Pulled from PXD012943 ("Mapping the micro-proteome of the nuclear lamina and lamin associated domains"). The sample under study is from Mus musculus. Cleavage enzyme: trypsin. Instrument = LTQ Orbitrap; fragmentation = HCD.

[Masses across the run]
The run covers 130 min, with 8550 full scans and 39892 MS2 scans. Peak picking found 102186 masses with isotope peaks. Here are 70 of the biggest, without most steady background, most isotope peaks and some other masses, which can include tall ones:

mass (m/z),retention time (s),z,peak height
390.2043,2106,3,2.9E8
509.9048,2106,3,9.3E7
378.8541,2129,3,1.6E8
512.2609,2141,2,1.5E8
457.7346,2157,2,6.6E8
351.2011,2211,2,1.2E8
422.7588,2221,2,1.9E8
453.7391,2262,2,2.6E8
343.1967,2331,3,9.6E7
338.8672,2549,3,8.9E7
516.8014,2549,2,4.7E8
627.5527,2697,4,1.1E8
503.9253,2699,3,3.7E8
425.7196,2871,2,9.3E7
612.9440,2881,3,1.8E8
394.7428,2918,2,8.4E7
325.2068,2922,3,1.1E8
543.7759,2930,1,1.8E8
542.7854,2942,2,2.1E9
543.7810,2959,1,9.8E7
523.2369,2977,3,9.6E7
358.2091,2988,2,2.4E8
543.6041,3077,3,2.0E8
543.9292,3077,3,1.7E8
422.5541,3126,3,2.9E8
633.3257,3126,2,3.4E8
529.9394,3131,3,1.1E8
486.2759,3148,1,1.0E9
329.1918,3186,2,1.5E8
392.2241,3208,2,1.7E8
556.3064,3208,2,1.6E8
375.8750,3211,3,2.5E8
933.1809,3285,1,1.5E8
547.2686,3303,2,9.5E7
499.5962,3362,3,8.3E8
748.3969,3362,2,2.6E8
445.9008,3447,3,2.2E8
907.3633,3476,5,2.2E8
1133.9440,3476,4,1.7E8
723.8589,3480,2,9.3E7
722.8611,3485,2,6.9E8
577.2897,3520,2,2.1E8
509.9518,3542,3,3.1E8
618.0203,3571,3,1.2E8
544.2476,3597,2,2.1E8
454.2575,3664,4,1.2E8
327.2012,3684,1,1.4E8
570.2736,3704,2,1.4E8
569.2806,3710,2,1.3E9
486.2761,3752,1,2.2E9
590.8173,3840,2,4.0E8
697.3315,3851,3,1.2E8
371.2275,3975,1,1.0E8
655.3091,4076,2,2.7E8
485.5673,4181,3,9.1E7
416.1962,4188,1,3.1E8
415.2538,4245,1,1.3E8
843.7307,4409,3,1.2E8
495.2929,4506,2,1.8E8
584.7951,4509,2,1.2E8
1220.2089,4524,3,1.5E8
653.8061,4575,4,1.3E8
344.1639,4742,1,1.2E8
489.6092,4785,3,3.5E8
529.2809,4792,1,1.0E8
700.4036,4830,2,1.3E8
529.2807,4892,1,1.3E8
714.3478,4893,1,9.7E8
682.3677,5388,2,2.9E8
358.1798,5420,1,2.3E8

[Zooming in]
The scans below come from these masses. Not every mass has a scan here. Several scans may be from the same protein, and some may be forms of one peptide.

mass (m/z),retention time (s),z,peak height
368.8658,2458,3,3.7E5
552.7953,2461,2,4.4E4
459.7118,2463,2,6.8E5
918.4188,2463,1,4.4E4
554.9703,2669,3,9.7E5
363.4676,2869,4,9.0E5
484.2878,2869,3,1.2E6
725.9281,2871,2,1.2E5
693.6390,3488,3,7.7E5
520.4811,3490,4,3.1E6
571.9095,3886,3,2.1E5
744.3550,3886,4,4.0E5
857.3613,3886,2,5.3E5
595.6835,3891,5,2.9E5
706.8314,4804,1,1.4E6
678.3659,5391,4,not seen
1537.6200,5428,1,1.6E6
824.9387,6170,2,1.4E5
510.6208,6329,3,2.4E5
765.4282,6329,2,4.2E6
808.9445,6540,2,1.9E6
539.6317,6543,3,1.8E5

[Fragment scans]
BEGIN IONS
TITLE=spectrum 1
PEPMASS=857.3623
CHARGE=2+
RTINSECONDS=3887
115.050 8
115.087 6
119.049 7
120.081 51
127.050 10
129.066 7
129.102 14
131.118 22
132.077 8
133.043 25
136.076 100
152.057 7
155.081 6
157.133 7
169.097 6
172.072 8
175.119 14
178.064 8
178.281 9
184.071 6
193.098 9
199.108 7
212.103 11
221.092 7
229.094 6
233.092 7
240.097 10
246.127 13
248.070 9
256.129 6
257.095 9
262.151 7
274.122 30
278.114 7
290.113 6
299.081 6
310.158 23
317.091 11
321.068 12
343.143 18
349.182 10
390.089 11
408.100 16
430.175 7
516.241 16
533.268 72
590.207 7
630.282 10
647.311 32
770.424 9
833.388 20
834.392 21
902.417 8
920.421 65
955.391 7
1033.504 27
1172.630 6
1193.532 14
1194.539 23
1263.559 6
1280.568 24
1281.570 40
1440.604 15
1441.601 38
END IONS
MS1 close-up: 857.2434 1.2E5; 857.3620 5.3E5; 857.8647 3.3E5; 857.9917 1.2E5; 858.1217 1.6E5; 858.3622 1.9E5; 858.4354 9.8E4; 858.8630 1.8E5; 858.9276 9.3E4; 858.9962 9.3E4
Marked peaks:
133.043 imm(C(cam))
175.119 y_1
246.127 a_2
262.151 y_2
274.122 b_2
349.182 y_3
390.089 int C[Carbamidomethyl]C[Carbamidomethyl]S-H2O
408.100 int C[Carbamidomethyl]C[Carbamidomethyl]S
516.241 y_5-NH3
533.268 y_5
630.282 y_6-NH3
647.311 y_6
833.388 y_7
834.392 y_7 M+1
902.417 y_8-H2O
920.421 y_8
1033.504 y_9
1193.532 y_10
1280.568 y_11
1440.604 y_12
Best match: LC[Carbamidomethyl]C[Carbamidomethyl]SC[Carbamidomethyl]ISWNPSSSR - very high, 99%
From: Nucleoporin SEH1 (Seh1l, Q8R2U0)

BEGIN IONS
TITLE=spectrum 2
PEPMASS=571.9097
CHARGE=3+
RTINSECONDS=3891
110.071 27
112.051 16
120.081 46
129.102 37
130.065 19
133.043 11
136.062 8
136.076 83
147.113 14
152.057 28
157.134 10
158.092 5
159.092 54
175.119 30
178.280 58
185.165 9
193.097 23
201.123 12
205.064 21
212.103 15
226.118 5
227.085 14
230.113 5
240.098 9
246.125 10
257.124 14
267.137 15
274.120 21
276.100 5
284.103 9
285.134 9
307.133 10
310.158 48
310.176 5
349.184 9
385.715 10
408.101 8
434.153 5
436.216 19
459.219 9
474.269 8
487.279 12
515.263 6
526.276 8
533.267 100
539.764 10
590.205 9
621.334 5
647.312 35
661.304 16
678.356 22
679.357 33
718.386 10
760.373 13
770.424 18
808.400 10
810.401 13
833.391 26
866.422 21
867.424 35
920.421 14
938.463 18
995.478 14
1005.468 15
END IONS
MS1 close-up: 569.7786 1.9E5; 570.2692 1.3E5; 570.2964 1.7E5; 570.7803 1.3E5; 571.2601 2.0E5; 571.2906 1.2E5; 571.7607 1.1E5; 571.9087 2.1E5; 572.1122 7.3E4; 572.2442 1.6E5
The same neutral mass as scan 1, in a different charge state and at about the same time. Recurring here: scan 1's b_2, y_1, y_3, y_5, y_6, y_7 and y_8.
Marked peaks:
133.043 imm(C(cam))
158.092 y_1-NH3
159.092 imm(W)
175.119 y_1
246.125 a_2
267.137 y_5^2+
274.120 b_2
349.184 y_3
408.101 int C[Carbamidomethyl]C[Carbamidomethyl]S
434.153 b_3
436.216 y_4
533.267 y_5
647.312 y_6
833.391 y_7
920.421 y_8
Best match: LC[Carbamidomethyl]C[Carbamidomethyl]SC[Carbamidomethyl]ISWNPSSSR - very high, 99%
From: Nucleoporin SEH1 (Seh1l, Q8R2U0)

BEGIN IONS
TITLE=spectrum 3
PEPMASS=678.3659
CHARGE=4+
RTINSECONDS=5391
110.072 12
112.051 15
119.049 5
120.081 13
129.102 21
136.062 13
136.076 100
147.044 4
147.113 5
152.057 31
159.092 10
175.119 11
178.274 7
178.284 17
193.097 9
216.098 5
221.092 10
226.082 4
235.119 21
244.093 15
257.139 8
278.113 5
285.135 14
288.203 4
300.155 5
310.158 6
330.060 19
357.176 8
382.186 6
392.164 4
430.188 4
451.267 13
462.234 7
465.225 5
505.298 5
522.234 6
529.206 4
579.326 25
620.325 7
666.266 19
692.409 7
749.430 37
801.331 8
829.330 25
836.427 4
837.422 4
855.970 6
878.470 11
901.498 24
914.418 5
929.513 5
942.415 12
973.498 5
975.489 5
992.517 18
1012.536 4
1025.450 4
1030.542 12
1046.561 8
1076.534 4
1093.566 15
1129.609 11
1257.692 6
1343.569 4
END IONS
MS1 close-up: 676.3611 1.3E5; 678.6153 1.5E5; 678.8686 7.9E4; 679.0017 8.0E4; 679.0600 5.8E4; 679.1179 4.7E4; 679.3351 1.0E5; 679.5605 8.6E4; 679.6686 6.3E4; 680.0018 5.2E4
Marked peaks:
110.072 imm(H)
120.081 imm(F)
129.102 y_1-H2O
136.076 imm(Y)
147.113 y_1
159.092 imm(W)
193.097 a_2
221.092 b_2
226.082 int GGE-H2O
244.093 int GGE
278.113 b_3
300.155 int GEL
357.176 int GGEL
382.186 int PHF
505.298 y_5
620.325 y_6
855.970 y_16^2+
901.498 y_9
929.513 y_17^2+
1012.536 y_10-H2O
1030.542 y_10
1046.561 y_19^2+
1129.609 y_11
1257.692 y_12
Best match: YGGELVPHFPAWVKVEPAIDTSGIK - high, 90%
From: Filamin-B (Flnb, Q80X90)

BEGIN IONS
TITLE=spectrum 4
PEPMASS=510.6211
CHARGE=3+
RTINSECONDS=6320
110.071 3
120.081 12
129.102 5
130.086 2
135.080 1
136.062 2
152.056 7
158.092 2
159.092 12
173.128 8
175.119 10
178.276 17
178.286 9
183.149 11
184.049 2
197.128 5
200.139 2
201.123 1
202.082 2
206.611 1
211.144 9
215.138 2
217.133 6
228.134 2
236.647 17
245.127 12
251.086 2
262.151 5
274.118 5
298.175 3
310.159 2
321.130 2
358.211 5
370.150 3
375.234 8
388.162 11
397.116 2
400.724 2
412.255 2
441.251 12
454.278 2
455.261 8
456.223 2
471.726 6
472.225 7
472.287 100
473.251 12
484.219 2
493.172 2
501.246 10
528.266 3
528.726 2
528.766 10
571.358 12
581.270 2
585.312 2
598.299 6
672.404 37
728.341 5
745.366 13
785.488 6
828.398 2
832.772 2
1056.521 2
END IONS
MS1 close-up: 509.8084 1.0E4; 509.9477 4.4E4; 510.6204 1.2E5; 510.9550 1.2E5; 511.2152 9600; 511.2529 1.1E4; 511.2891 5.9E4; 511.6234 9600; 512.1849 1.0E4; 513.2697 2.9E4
Marked peaks:
120.081 imm(F)
158.092 y_1-NH3
159.092 imm(W)
173.128 int TV-CO
175.119 y_1
183.149 int IP-CO
197.128 int VP
201.123 int TV
202.082 int SN
211.144 int IP
215.138 int IT
228.134 y_4-NH3^2+
236.647 y_4^2+
245.127 y_2-NH3
262.151 y_2
274.118 b_2
298.175 int TVP
358.211 y_3-NH3
370.150 b_3-H2O
375.234 y_3
388.162 b_3
454.278 y_4-H2O
455.261 y_4-NH3
472.287 y_4
473.251 a_4
484.219 b_4-NH3
501.246 b_4
571.358 y_5
581.270 b_5-NH3
598.299 b_5
672.404 y_6
728.341 b_6-NH3
745.366 b_6
785.488 y_7
Best match: WSNIPFITVPLSR - very high, 99%
From: Delta-1-pyrroline-5-carboxylate synthase (Aldh18a1, Q9Z110)

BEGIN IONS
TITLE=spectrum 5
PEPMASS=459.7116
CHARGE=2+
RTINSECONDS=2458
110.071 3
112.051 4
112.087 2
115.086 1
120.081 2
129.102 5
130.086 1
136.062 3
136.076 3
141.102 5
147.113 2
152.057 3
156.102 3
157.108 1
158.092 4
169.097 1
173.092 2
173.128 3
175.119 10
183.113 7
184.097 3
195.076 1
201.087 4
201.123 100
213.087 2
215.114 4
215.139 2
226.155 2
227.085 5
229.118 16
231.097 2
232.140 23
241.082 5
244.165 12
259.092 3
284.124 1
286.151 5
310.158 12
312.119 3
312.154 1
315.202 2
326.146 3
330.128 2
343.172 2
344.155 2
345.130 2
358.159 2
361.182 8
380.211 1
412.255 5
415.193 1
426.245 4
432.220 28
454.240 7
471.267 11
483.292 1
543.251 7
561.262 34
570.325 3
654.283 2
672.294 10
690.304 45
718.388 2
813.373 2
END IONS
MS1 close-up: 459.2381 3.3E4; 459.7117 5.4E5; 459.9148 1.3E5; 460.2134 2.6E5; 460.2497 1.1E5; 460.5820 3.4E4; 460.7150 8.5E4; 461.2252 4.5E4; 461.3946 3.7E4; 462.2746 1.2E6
Marked peaks:
112.087 imm(R-NH3)
157.108 y_1-H2O
158.092 y_1-NH3
173.092 int EA-CO
175.119 y_1
201.087 int EA
201.123 a_2
215.114 y_2-NH3
229.118 b_2
231.097 int EE-CO
232.140 y_2
241.082 int EE-H2O
259.092 int EE
312.119 int EEA-H2O
330.128 int EEA
343.172 y_3-H2O
344.155 y_3-NH3
358.159 b_3
361.182 y_3
415.193 y_4-NH3
432.220 y_4
543.251 y_5-H2O
561.262 y_5
672.294 y_6-H2O
690.304 y_6
Best match: DLEEAEGR - very high, 99%
From: Delta-1-pyrroline-5-carboxylate synthase (Aldh18a1, Q9Z110)

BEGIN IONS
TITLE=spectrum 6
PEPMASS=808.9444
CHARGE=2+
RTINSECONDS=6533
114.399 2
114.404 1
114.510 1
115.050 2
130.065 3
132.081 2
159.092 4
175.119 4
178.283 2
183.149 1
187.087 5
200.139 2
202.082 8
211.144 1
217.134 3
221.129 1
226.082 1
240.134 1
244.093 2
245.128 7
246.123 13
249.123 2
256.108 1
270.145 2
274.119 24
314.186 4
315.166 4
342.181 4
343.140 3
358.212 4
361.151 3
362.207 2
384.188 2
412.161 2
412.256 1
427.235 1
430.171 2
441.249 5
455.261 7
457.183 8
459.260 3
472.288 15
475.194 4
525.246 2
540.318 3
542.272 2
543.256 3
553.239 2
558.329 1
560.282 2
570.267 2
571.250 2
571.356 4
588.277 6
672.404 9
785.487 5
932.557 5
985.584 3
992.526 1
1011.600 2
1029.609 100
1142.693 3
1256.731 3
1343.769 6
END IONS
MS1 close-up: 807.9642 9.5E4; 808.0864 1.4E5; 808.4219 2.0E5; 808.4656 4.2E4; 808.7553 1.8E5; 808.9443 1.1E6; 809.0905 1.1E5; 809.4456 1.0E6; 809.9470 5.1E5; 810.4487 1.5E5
Compared with scan 4, this peptide measures about 87.03 Da heavier. Recurring here: scan 4's y_1, y_4, y_5, y_6 and y_7. Moved by the same mass: scan 4's b_2 to 361.151 (b_3 here), b_3 to 475.194 (b_4 here), b_4 to 588.277 (b_5 here).
Marked peaks:
159.092 imm(W)
175.119 y_1
183.149 int IP-CO
202.082 int SN
211.144 int IP
217.134 int PF-CO
245.128 int PF
246.123 a_2
256.108 b_2-H2O
274.119 b_2
315.166 int SNI
343.140 b_3-H2O
358.212 y_3-NH3
361.151 b_3
362.207 int FIT
455.261 y_4-NH3
457.183 b_4-H2O
459.260 int PFIT
472.288 y_4
475.194 b_4
558.329 int PFITV
560.282 a_5
570.267 b_5-H2O
571.250 b_5-NH3
571.356 y_5
588.277 b_5
672.404 y_6
785.487 y_7
932.557 y_8
1011.600 y_9-H2O
1029.609 y_9
1142.693 y_10
1256.731 y_11
1343.769 y_12
Best match: SWSNIPFITVPLSR - very high, 99%
From: Delta-1-pyrroline-5-carboxylate synthase (Aldh18a1, Q9Z110)

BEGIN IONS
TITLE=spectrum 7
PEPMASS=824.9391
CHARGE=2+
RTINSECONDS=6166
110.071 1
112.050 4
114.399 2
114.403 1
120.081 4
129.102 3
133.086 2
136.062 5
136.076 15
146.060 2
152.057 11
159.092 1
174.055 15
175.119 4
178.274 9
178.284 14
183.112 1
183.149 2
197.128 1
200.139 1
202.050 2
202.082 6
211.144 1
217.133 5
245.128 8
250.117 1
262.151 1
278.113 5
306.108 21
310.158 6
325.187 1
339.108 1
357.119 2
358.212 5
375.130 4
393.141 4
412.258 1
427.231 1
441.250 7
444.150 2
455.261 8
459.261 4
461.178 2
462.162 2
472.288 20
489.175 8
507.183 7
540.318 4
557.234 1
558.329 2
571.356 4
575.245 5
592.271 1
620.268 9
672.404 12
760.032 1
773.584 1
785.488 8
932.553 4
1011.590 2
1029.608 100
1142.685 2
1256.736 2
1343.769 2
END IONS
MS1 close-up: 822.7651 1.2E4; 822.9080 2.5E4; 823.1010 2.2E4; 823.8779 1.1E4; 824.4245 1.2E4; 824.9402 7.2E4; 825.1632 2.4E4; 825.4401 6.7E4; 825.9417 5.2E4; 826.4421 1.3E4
Compared with scan 6, the neutral mass is about 31.99 Da heavier. Recurring here: scan 6's y_5, y_6, y_7, y_8, y_9, y_10, y_11 and y_12. Shifted by that mass: that scan's b_2 to 306.108, b_3 to 393.141, b_4 to 507.183, b_5 to 620.268.
Marked peaks:
120.081 imm(F)
159.092 imm(W)
175.119 y_1
183.149 int IP-CO
197.128 int VP
202.082 int SN
211.144 int IP
217.133 int PF-CO
245.128 int PF
262.151 y_2
278.113 a_2
306.108 b_2
325.187 int NIP
358.212 y_3-NH3
375.130 b_3-H2O
393.141 b_3
455.261 y_4-NH3
459.261 int PFIT
472.288 y_4
489.175 b_4-H2O
507.183 b_4
558.329 int PFITV
571.356 y_5
592.271 a_5
620.268 b_5
672.404 y_6
785.488 y_7
932.553 y_8
1011.590 y_9-H2O
1029.608 y_9
1142.685 y_10
1256.736 y_11
1343.769 y_12
Best match: SW[Dioxidation]SNIPFITVPLSR - high, 90%
From: Delta-1-pyrroline-5-carboxylate synthase (Aldh18a1, Q9Z110)

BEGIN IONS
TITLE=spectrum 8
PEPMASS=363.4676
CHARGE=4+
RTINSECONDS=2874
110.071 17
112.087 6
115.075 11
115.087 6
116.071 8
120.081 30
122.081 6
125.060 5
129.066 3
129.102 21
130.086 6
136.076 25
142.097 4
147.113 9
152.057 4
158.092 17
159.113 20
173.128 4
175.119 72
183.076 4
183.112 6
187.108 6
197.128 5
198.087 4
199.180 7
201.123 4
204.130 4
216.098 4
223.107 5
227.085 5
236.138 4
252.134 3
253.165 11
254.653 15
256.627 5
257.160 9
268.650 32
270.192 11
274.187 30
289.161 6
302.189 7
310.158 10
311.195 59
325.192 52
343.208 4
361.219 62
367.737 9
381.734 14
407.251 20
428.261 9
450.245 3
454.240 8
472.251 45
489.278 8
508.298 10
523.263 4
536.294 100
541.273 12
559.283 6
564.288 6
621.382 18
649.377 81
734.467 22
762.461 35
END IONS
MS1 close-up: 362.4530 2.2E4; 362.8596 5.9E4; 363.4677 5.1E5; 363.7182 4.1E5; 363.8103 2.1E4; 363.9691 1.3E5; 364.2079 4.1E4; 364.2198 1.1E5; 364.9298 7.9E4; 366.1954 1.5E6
Marked peaks:
110.071 imm(H)
112.087 imm(R-NH3)
158.092 y_1-NH3
159.113 int SV-CO
173.128 int LS-CO
175.119 y_1
183.112 int LS-H2O
187.108 int SV
198.087 int SQ-H2O
201.123 int LS
204.130 b_3^2+
216.098 int SQ
236.138 y_4-H2O^2+
253.165 b_2-NH3
257.160 y_2-NH3
268.650 b_4^2+
270.192 b_2
274.187 y_2
325.192 b_5^2+
343.208 y_3-H2O
361.219 y_3
381.734 b_6^2+
407.251 b_3
472.251 y_4-NH3
489.278 y_4
508.298 a_4
536.294 b_4
559.283 y_5-NH3
621.382 a_5
649.377 b_5
734.467 a_6
762.461 b_6
Best match: LRHEILLSQSVR - very high, 99%
From: Delta-1-pyrroline-5-carboxylate synthase (Aldh18a1, Q9Z110)

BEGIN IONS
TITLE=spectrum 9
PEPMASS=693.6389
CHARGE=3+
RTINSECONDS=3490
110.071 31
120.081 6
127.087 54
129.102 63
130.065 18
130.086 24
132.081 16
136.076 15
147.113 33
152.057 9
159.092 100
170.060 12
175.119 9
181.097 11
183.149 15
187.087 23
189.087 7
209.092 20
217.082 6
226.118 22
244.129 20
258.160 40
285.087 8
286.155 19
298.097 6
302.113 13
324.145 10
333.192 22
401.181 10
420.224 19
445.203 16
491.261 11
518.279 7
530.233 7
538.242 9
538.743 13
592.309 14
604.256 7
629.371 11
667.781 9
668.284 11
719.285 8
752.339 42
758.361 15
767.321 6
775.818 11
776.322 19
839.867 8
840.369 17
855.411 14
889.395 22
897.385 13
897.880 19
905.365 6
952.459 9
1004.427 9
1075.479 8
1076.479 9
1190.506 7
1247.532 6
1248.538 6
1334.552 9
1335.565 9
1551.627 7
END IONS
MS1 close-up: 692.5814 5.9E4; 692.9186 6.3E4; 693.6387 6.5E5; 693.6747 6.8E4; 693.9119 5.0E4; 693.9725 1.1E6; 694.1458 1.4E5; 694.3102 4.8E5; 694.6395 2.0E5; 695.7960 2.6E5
Marked peaks:
110.071 imm(H)
129.102 y_1-H2O
130.086 y_1-NH3
147.113 y_1
159.092 imm(W)
189.087 int SE-CO
217.082 int SE
244.129 int DK
258.160 a_2
286.155 b_2
298.097 int HC[Carbamidomethyl]
302.113 int WD
324.145 int WH
333.192 y_2
401.181 b_3
420.224 y_3
445.203 b_8^2+
491.261 y_4
538.242 y_8^2+
592.309 y_5
667.781 y_11^2+
668.284 y_11^2+ M+1
752.339 y_6
775.818 y_13^2+
776.322 y_13^2+ M+1
839.867 y_14^2+
889.395 b_8
897.385 y_15^2+
897.880 y_15^2+ M+1
1004.427 b_9
1075.479 y_8
1076.479 y_8 M+1
1190.506 b_10
1247.532 y_10
1248.538 y_10 M+1
1334.552 y_11
1335.565 y_11 M+1
Best match: VWDKSESGDWHC[Carbamidomethyl]TASWK - very high, 98%
From: Nucleoporin SEH1 (Seh1l, Q8R2U0)

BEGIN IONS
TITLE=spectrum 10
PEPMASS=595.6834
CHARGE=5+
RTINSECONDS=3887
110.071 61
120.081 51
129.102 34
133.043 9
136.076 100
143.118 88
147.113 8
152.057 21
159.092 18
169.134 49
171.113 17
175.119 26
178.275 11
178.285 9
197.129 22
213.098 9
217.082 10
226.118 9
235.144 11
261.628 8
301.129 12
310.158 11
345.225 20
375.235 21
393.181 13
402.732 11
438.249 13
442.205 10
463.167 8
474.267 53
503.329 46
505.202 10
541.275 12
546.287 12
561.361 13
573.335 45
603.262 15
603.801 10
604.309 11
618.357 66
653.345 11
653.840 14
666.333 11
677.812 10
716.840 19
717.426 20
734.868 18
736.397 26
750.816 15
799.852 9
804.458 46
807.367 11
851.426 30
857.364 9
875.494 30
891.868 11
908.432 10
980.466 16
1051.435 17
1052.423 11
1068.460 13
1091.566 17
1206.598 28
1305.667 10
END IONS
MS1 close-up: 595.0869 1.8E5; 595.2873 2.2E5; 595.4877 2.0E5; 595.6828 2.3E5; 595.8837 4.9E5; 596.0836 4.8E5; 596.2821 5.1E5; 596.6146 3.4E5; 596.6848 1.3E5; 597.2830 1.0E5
Marked peaks:
110.071 imm(H)
133.043 imm(C(cam))
136.076 imm(Y)
143.118 a_2
169.134 int PV-CO
171.113 b_2
175.119 y_1
197.129 int PV
217.082 int SE
375.235 y_3
402.732 y_7^2+
438.249 y_8^2+
503.329 y_4
546.287 y_10^2+
603.801 y_11^2+
604.309 y_11^2+ M+1
618.357 y_5
717.426 y_6
734.868 y_13^2+
804.458 y_7
807.367 y_21^3+
875.494 y_8
908.432 b_9
1091.566 y_10
1206.598 y_11
1305.667 y_12
Best match: GIPVMGHSEGIC[Carbamidomethyl]HMYVDSEASVDKVTR - very high, 99%
From: Delta-1-pyrroline-5-carboxylate synthase (Aldh18a1, Q9Z110)

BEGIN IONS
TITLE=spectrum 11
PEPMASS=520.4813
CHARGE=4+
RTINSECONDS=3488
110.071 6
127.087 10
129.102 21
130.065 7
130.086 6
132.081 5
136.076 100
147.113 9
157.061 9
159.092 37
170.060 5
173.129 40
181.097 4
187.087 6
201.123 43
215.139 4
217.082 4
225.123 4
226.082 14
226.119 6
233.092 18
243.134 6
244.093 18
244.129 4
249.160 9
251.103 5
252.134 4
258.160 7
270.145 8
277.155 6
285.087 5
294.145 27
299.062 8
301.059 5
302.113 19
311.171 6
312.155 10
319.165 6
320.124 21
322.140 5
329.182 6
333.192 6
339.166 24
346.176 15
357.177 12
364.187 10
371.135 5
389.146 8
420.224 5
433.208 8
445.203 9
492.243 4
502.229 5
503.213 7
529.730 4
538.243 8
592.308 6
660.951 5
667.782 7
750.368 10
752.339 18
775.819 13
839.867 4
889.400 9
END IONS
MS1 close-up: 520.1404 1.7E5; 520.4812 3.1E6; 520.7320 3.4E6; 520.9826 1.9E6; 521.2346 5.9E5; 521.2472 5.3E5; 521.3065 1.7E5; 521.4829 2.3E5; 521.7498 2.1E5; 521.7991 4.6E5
The same neutral mass as scan 9, in a different charge state and at about the same time. The peaks in common include scan 9's y_2, y_3, y_5, y_6, y_8^2+, y_11^2+, y_13^2+ and y_14^2+.
Marked peaks:
110.071 imm(H)
129.102 y_1-H2O
130.086 y_1-NH3
147.113 y_1
159.092 imm(W)
258.160 a_2
333.192 y_2
420.224 y_3
445.203 b_8^2+
529.730 y_8-NH3^2+
538.243 y_8^2+
592.308 y_5
667.782 y_11^2+
752.339 y_6
775.819 y_13^2+
839.867 y_14^2+
889.400 b_8
Best match: VWDKSESGDWHC[Carbamidomethyl]TASWK - very high, 99%
From: Nucleoporin SEH1 (Seh1l, Q8R2U0)

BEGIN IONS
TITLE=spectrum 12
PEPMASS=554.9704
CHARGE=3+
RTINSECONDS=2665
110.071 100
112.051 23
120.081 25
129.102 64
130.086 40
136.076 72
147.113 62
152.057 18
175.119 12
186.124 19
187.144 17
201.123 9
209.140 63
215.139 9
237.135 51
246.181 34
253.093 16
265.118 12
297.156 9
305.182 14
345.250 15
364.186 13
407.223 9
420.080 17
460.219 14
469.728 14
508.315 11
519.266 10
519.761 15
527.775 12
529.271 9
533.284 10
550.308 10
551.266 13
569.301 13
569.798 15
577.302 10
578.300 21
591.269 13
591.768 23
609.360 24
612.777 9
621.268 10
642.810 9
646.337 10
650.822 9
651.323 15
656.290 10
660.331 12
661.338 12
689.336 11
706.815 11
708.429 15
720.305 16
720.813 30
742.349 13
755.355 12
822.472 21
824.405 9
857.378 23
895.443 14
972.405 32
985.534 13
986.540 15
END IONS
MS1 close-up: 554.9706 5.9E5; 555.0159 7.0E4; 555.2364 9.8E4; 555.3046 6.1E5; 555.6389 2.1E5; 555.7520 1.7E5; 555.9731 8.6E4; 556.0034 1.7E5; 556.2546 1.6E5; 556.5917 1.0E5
Marked peaks:
110.071 imm(H)
129.102 y_1-H2O
130.086 y_1-NH3
136.076 imm(Y)
147.113 y_1
186.124 int GK
201.123 int VT
209.140 a_2
237.135 b_2
246.181 y_2
265.118 int TY
305.182 y_5^2+
345.250 y_3
364.186 int VTY
469.728 b_8-NH3^2+
508.315 y_4
519.266 b_9-NH3^2+
527.775 b_9^2+
533.284 b_5-NH3
550.308 b_5
578.300 b_10^2+
609.360 y_5
650.822 b_11-H2O^2+
651.323 b_11-NH3^2+
661.338 b_6-NH3
708.429 y_6
822.472 y_7
824.405 b_7-NH3
985.534 y_8
986.540 y_8 M+1
Best match: HVGKQQYNVTYVVK - very high, 99%
From: Filamin-B (Flnb, Q80X90)

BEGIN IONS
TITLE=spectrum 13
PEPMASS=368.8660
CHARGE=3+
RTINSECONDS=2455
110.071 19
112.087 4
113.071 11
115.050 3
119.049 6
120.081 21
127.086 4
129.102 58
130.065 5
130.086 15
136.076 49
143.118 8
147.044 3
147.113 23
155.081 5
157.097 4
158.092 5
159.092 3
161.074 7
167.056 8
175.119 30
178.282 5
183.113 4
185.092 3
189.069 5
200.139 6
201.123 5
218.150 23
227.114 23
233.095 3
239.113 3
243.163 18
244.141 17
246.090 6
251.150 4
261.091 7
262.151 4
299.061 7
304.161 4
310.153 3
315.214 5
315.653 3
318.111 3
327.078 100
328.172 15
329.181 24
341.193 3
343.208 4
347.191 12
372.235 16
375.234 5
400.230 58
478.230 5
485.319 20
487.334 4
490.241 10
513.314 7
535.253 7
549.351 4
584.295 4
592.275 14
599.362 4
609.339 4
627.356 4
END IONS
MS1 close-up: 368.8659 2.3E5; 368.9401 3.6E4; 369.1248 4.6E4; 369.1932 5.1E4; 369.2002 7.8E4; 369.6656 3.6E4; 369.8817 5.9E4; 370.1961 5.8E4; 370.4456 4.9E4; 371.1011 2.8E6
Marked peaks:
112.087 imm(R-NH3)
129.102 y_1-H2O
130.086 y_1-NH3
147.113 y_1
200.139 y_2-H2O
201.123 y_2-NH3
218.150 y_2
227.114 b_2-NH3
244.141 b_2
246.090 int GGM
315.214 a_3
318.111 int GME
329.181 y_3-H2O
343.208 b_3
347.191 y_3
372.235 a_4
400.230 b_4
478.230 y_4
485.319 a_5
513.314 b_5
535.253 y_5
592.275 y_6
599.362 a_7
609.339 b_7-H2O
627.356 b_7
Best match: SRVGLGGMEAK - very high, 99%
From: Delta-1-pyrroline-5-carboxylate synthase (Aldh18a1, Q9Z110)

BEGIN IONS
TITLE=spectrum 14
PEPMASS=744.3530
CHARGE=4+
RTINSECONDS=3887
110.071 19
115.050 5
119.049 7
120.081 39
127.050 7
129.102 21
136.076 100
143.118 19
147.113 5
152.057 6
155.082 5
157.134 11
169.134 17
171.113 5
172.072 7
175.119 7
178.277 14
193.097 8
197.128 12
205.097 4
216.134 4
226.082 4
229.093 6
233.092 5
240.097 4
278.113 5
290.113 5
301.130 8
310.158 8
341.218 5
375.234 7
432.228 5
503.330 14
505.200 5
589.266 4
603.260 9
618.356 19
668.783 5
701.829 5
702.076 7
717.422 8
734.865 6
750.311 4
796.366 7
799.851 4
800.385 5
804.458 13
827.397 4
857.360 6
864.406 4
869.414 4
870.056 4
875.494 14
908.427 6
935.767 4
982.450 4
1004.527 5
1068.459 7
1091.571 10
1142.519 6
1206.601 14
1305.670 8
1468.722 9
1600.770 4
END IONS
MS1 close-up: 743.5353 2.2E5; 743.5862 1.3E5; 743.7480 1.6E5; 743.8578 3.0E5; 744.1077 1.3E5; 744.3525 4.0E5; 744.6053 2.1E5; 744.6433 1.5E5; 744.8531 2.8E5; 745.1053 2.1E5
Same neutral mass as scan 10, in a different charge state and at about the same time. The peaks in common include that scan's y_5, y_6, y_7, y_8, y_10, y_11, y_12 and y_13^2+.
Marked peaks:
110.071 imm(H)
136.076 imm(Y)
143.118 a_2
169.134 int PV-CO
171.113 b_2
175.119 y_1
197.128 int PV
375.234 y_3
503.330 y_4
618.356 y_5
701.829 y_25^4+
702.076 y_25^4+ M+1
717.422 y_6
734.865 y_13^2+
800.385 y_14^2+
804.458 y_7
870.056 y_23^3+
875.494 y_8
908.427 b_9
1004.527 y_9
1091.571 y_10
1206.601 y_11
1305.670 y_12
1468.722 y_13
Best match: GIPVMGHSEGIC[Carbamidomethyl]HMYVDSEASVDKVTR - very high, 99%
From: Delta-1-pyrroline-5-carboxylate synthase (Aldh18a1, Q9Z110)

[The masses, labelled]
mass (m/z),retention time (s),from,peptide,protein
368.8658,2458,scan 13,SRVGLGGMEAK,Aldh18a1
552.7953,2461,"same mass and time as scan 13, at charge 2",SRVGLGGMEAK,Aldh18a1
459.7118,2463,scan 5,DLEEAEGR,Aldh18a1
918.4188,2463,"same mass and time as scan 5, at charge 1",DLEEAEGR,Aldh18a1
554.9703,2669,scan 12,HVGKQQYNVTYVVK,Flnb
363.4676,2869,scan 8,LRHEILLSQSVR,Aldh18a1
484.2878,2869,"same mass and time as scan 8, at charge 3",LRHEILLSQSVR,Aldh18a1
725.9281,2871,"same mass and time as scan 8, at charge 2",LRHEILLSQSVR,Aldh18a1
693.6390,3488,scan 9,VWDKSESGDWHC[Carbamidomethyl]TASWK,Seh1l
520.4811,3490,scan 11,VWDKSESGDWHC[Carbamidomethyl]TASWK,Seh1l
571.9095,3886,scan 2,LC[Carbamidomethyl]C[Carbamidomethyl]SC[Carbamidomethyl]ISWNPSSSR,Seh1l
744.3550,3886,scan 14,GIPVMGHSEGIC[Carbamidomethyl]HMYVDSEASVDKVTR,Aldh18a1
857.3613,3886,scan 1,LC[Carbamidomethyl]C[Carbamidomethyl]SC[Carbamidomethyl]ISWNPSSSR,Seh1l
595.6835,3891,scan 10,GIPVMGHSEGIC[Carbamidomethyl]HMYVDSEASVDKVTR,Aldh18a1
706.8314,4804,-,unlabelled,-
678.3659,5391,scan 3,YGGELVPHFPAWVKVEPAIDTSGIK,Flnb
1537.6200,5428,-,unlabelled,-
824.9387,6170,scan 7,SW[Dioxidation]SNIPFITVPLSR,Aldh18a1
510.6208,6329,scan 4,WSNIPFITVPLSR,Aldh18a1
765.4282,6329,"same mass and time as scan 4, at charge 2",WSNIPFITVPLSR,Aldh18a1
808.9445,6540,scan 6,SWSNIPFITVPLSR,Aldh18a1
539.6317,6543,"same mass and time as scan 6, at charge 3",SWSNIPFITVPLSR,Aldh18a1

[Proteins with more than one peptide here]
- Scans 1, 2, 9 and 11: 2 peptides of Nucleoporin SEH1 (Seh1l, Q8R2U0). These scans cover residues 38-54 and 163-176 of its 360 residues.
- Scans 3 and 12: 2 peptides of Filamin-B (Flnb, Q80X90). These scans cover residues 1208-1232 and 2563-2576 of its 2602 residues.
- Scans 4, 5, 6, 7, 8, 10, 13 and 14: 6 peptides of Delta-1-pyrroline-5-carboxylate synthase (Aldh18a1, Q9Z110). These scans cover residues 42-55, 127-138, 301-311, 410-417 and 573-599 of its 795 residues.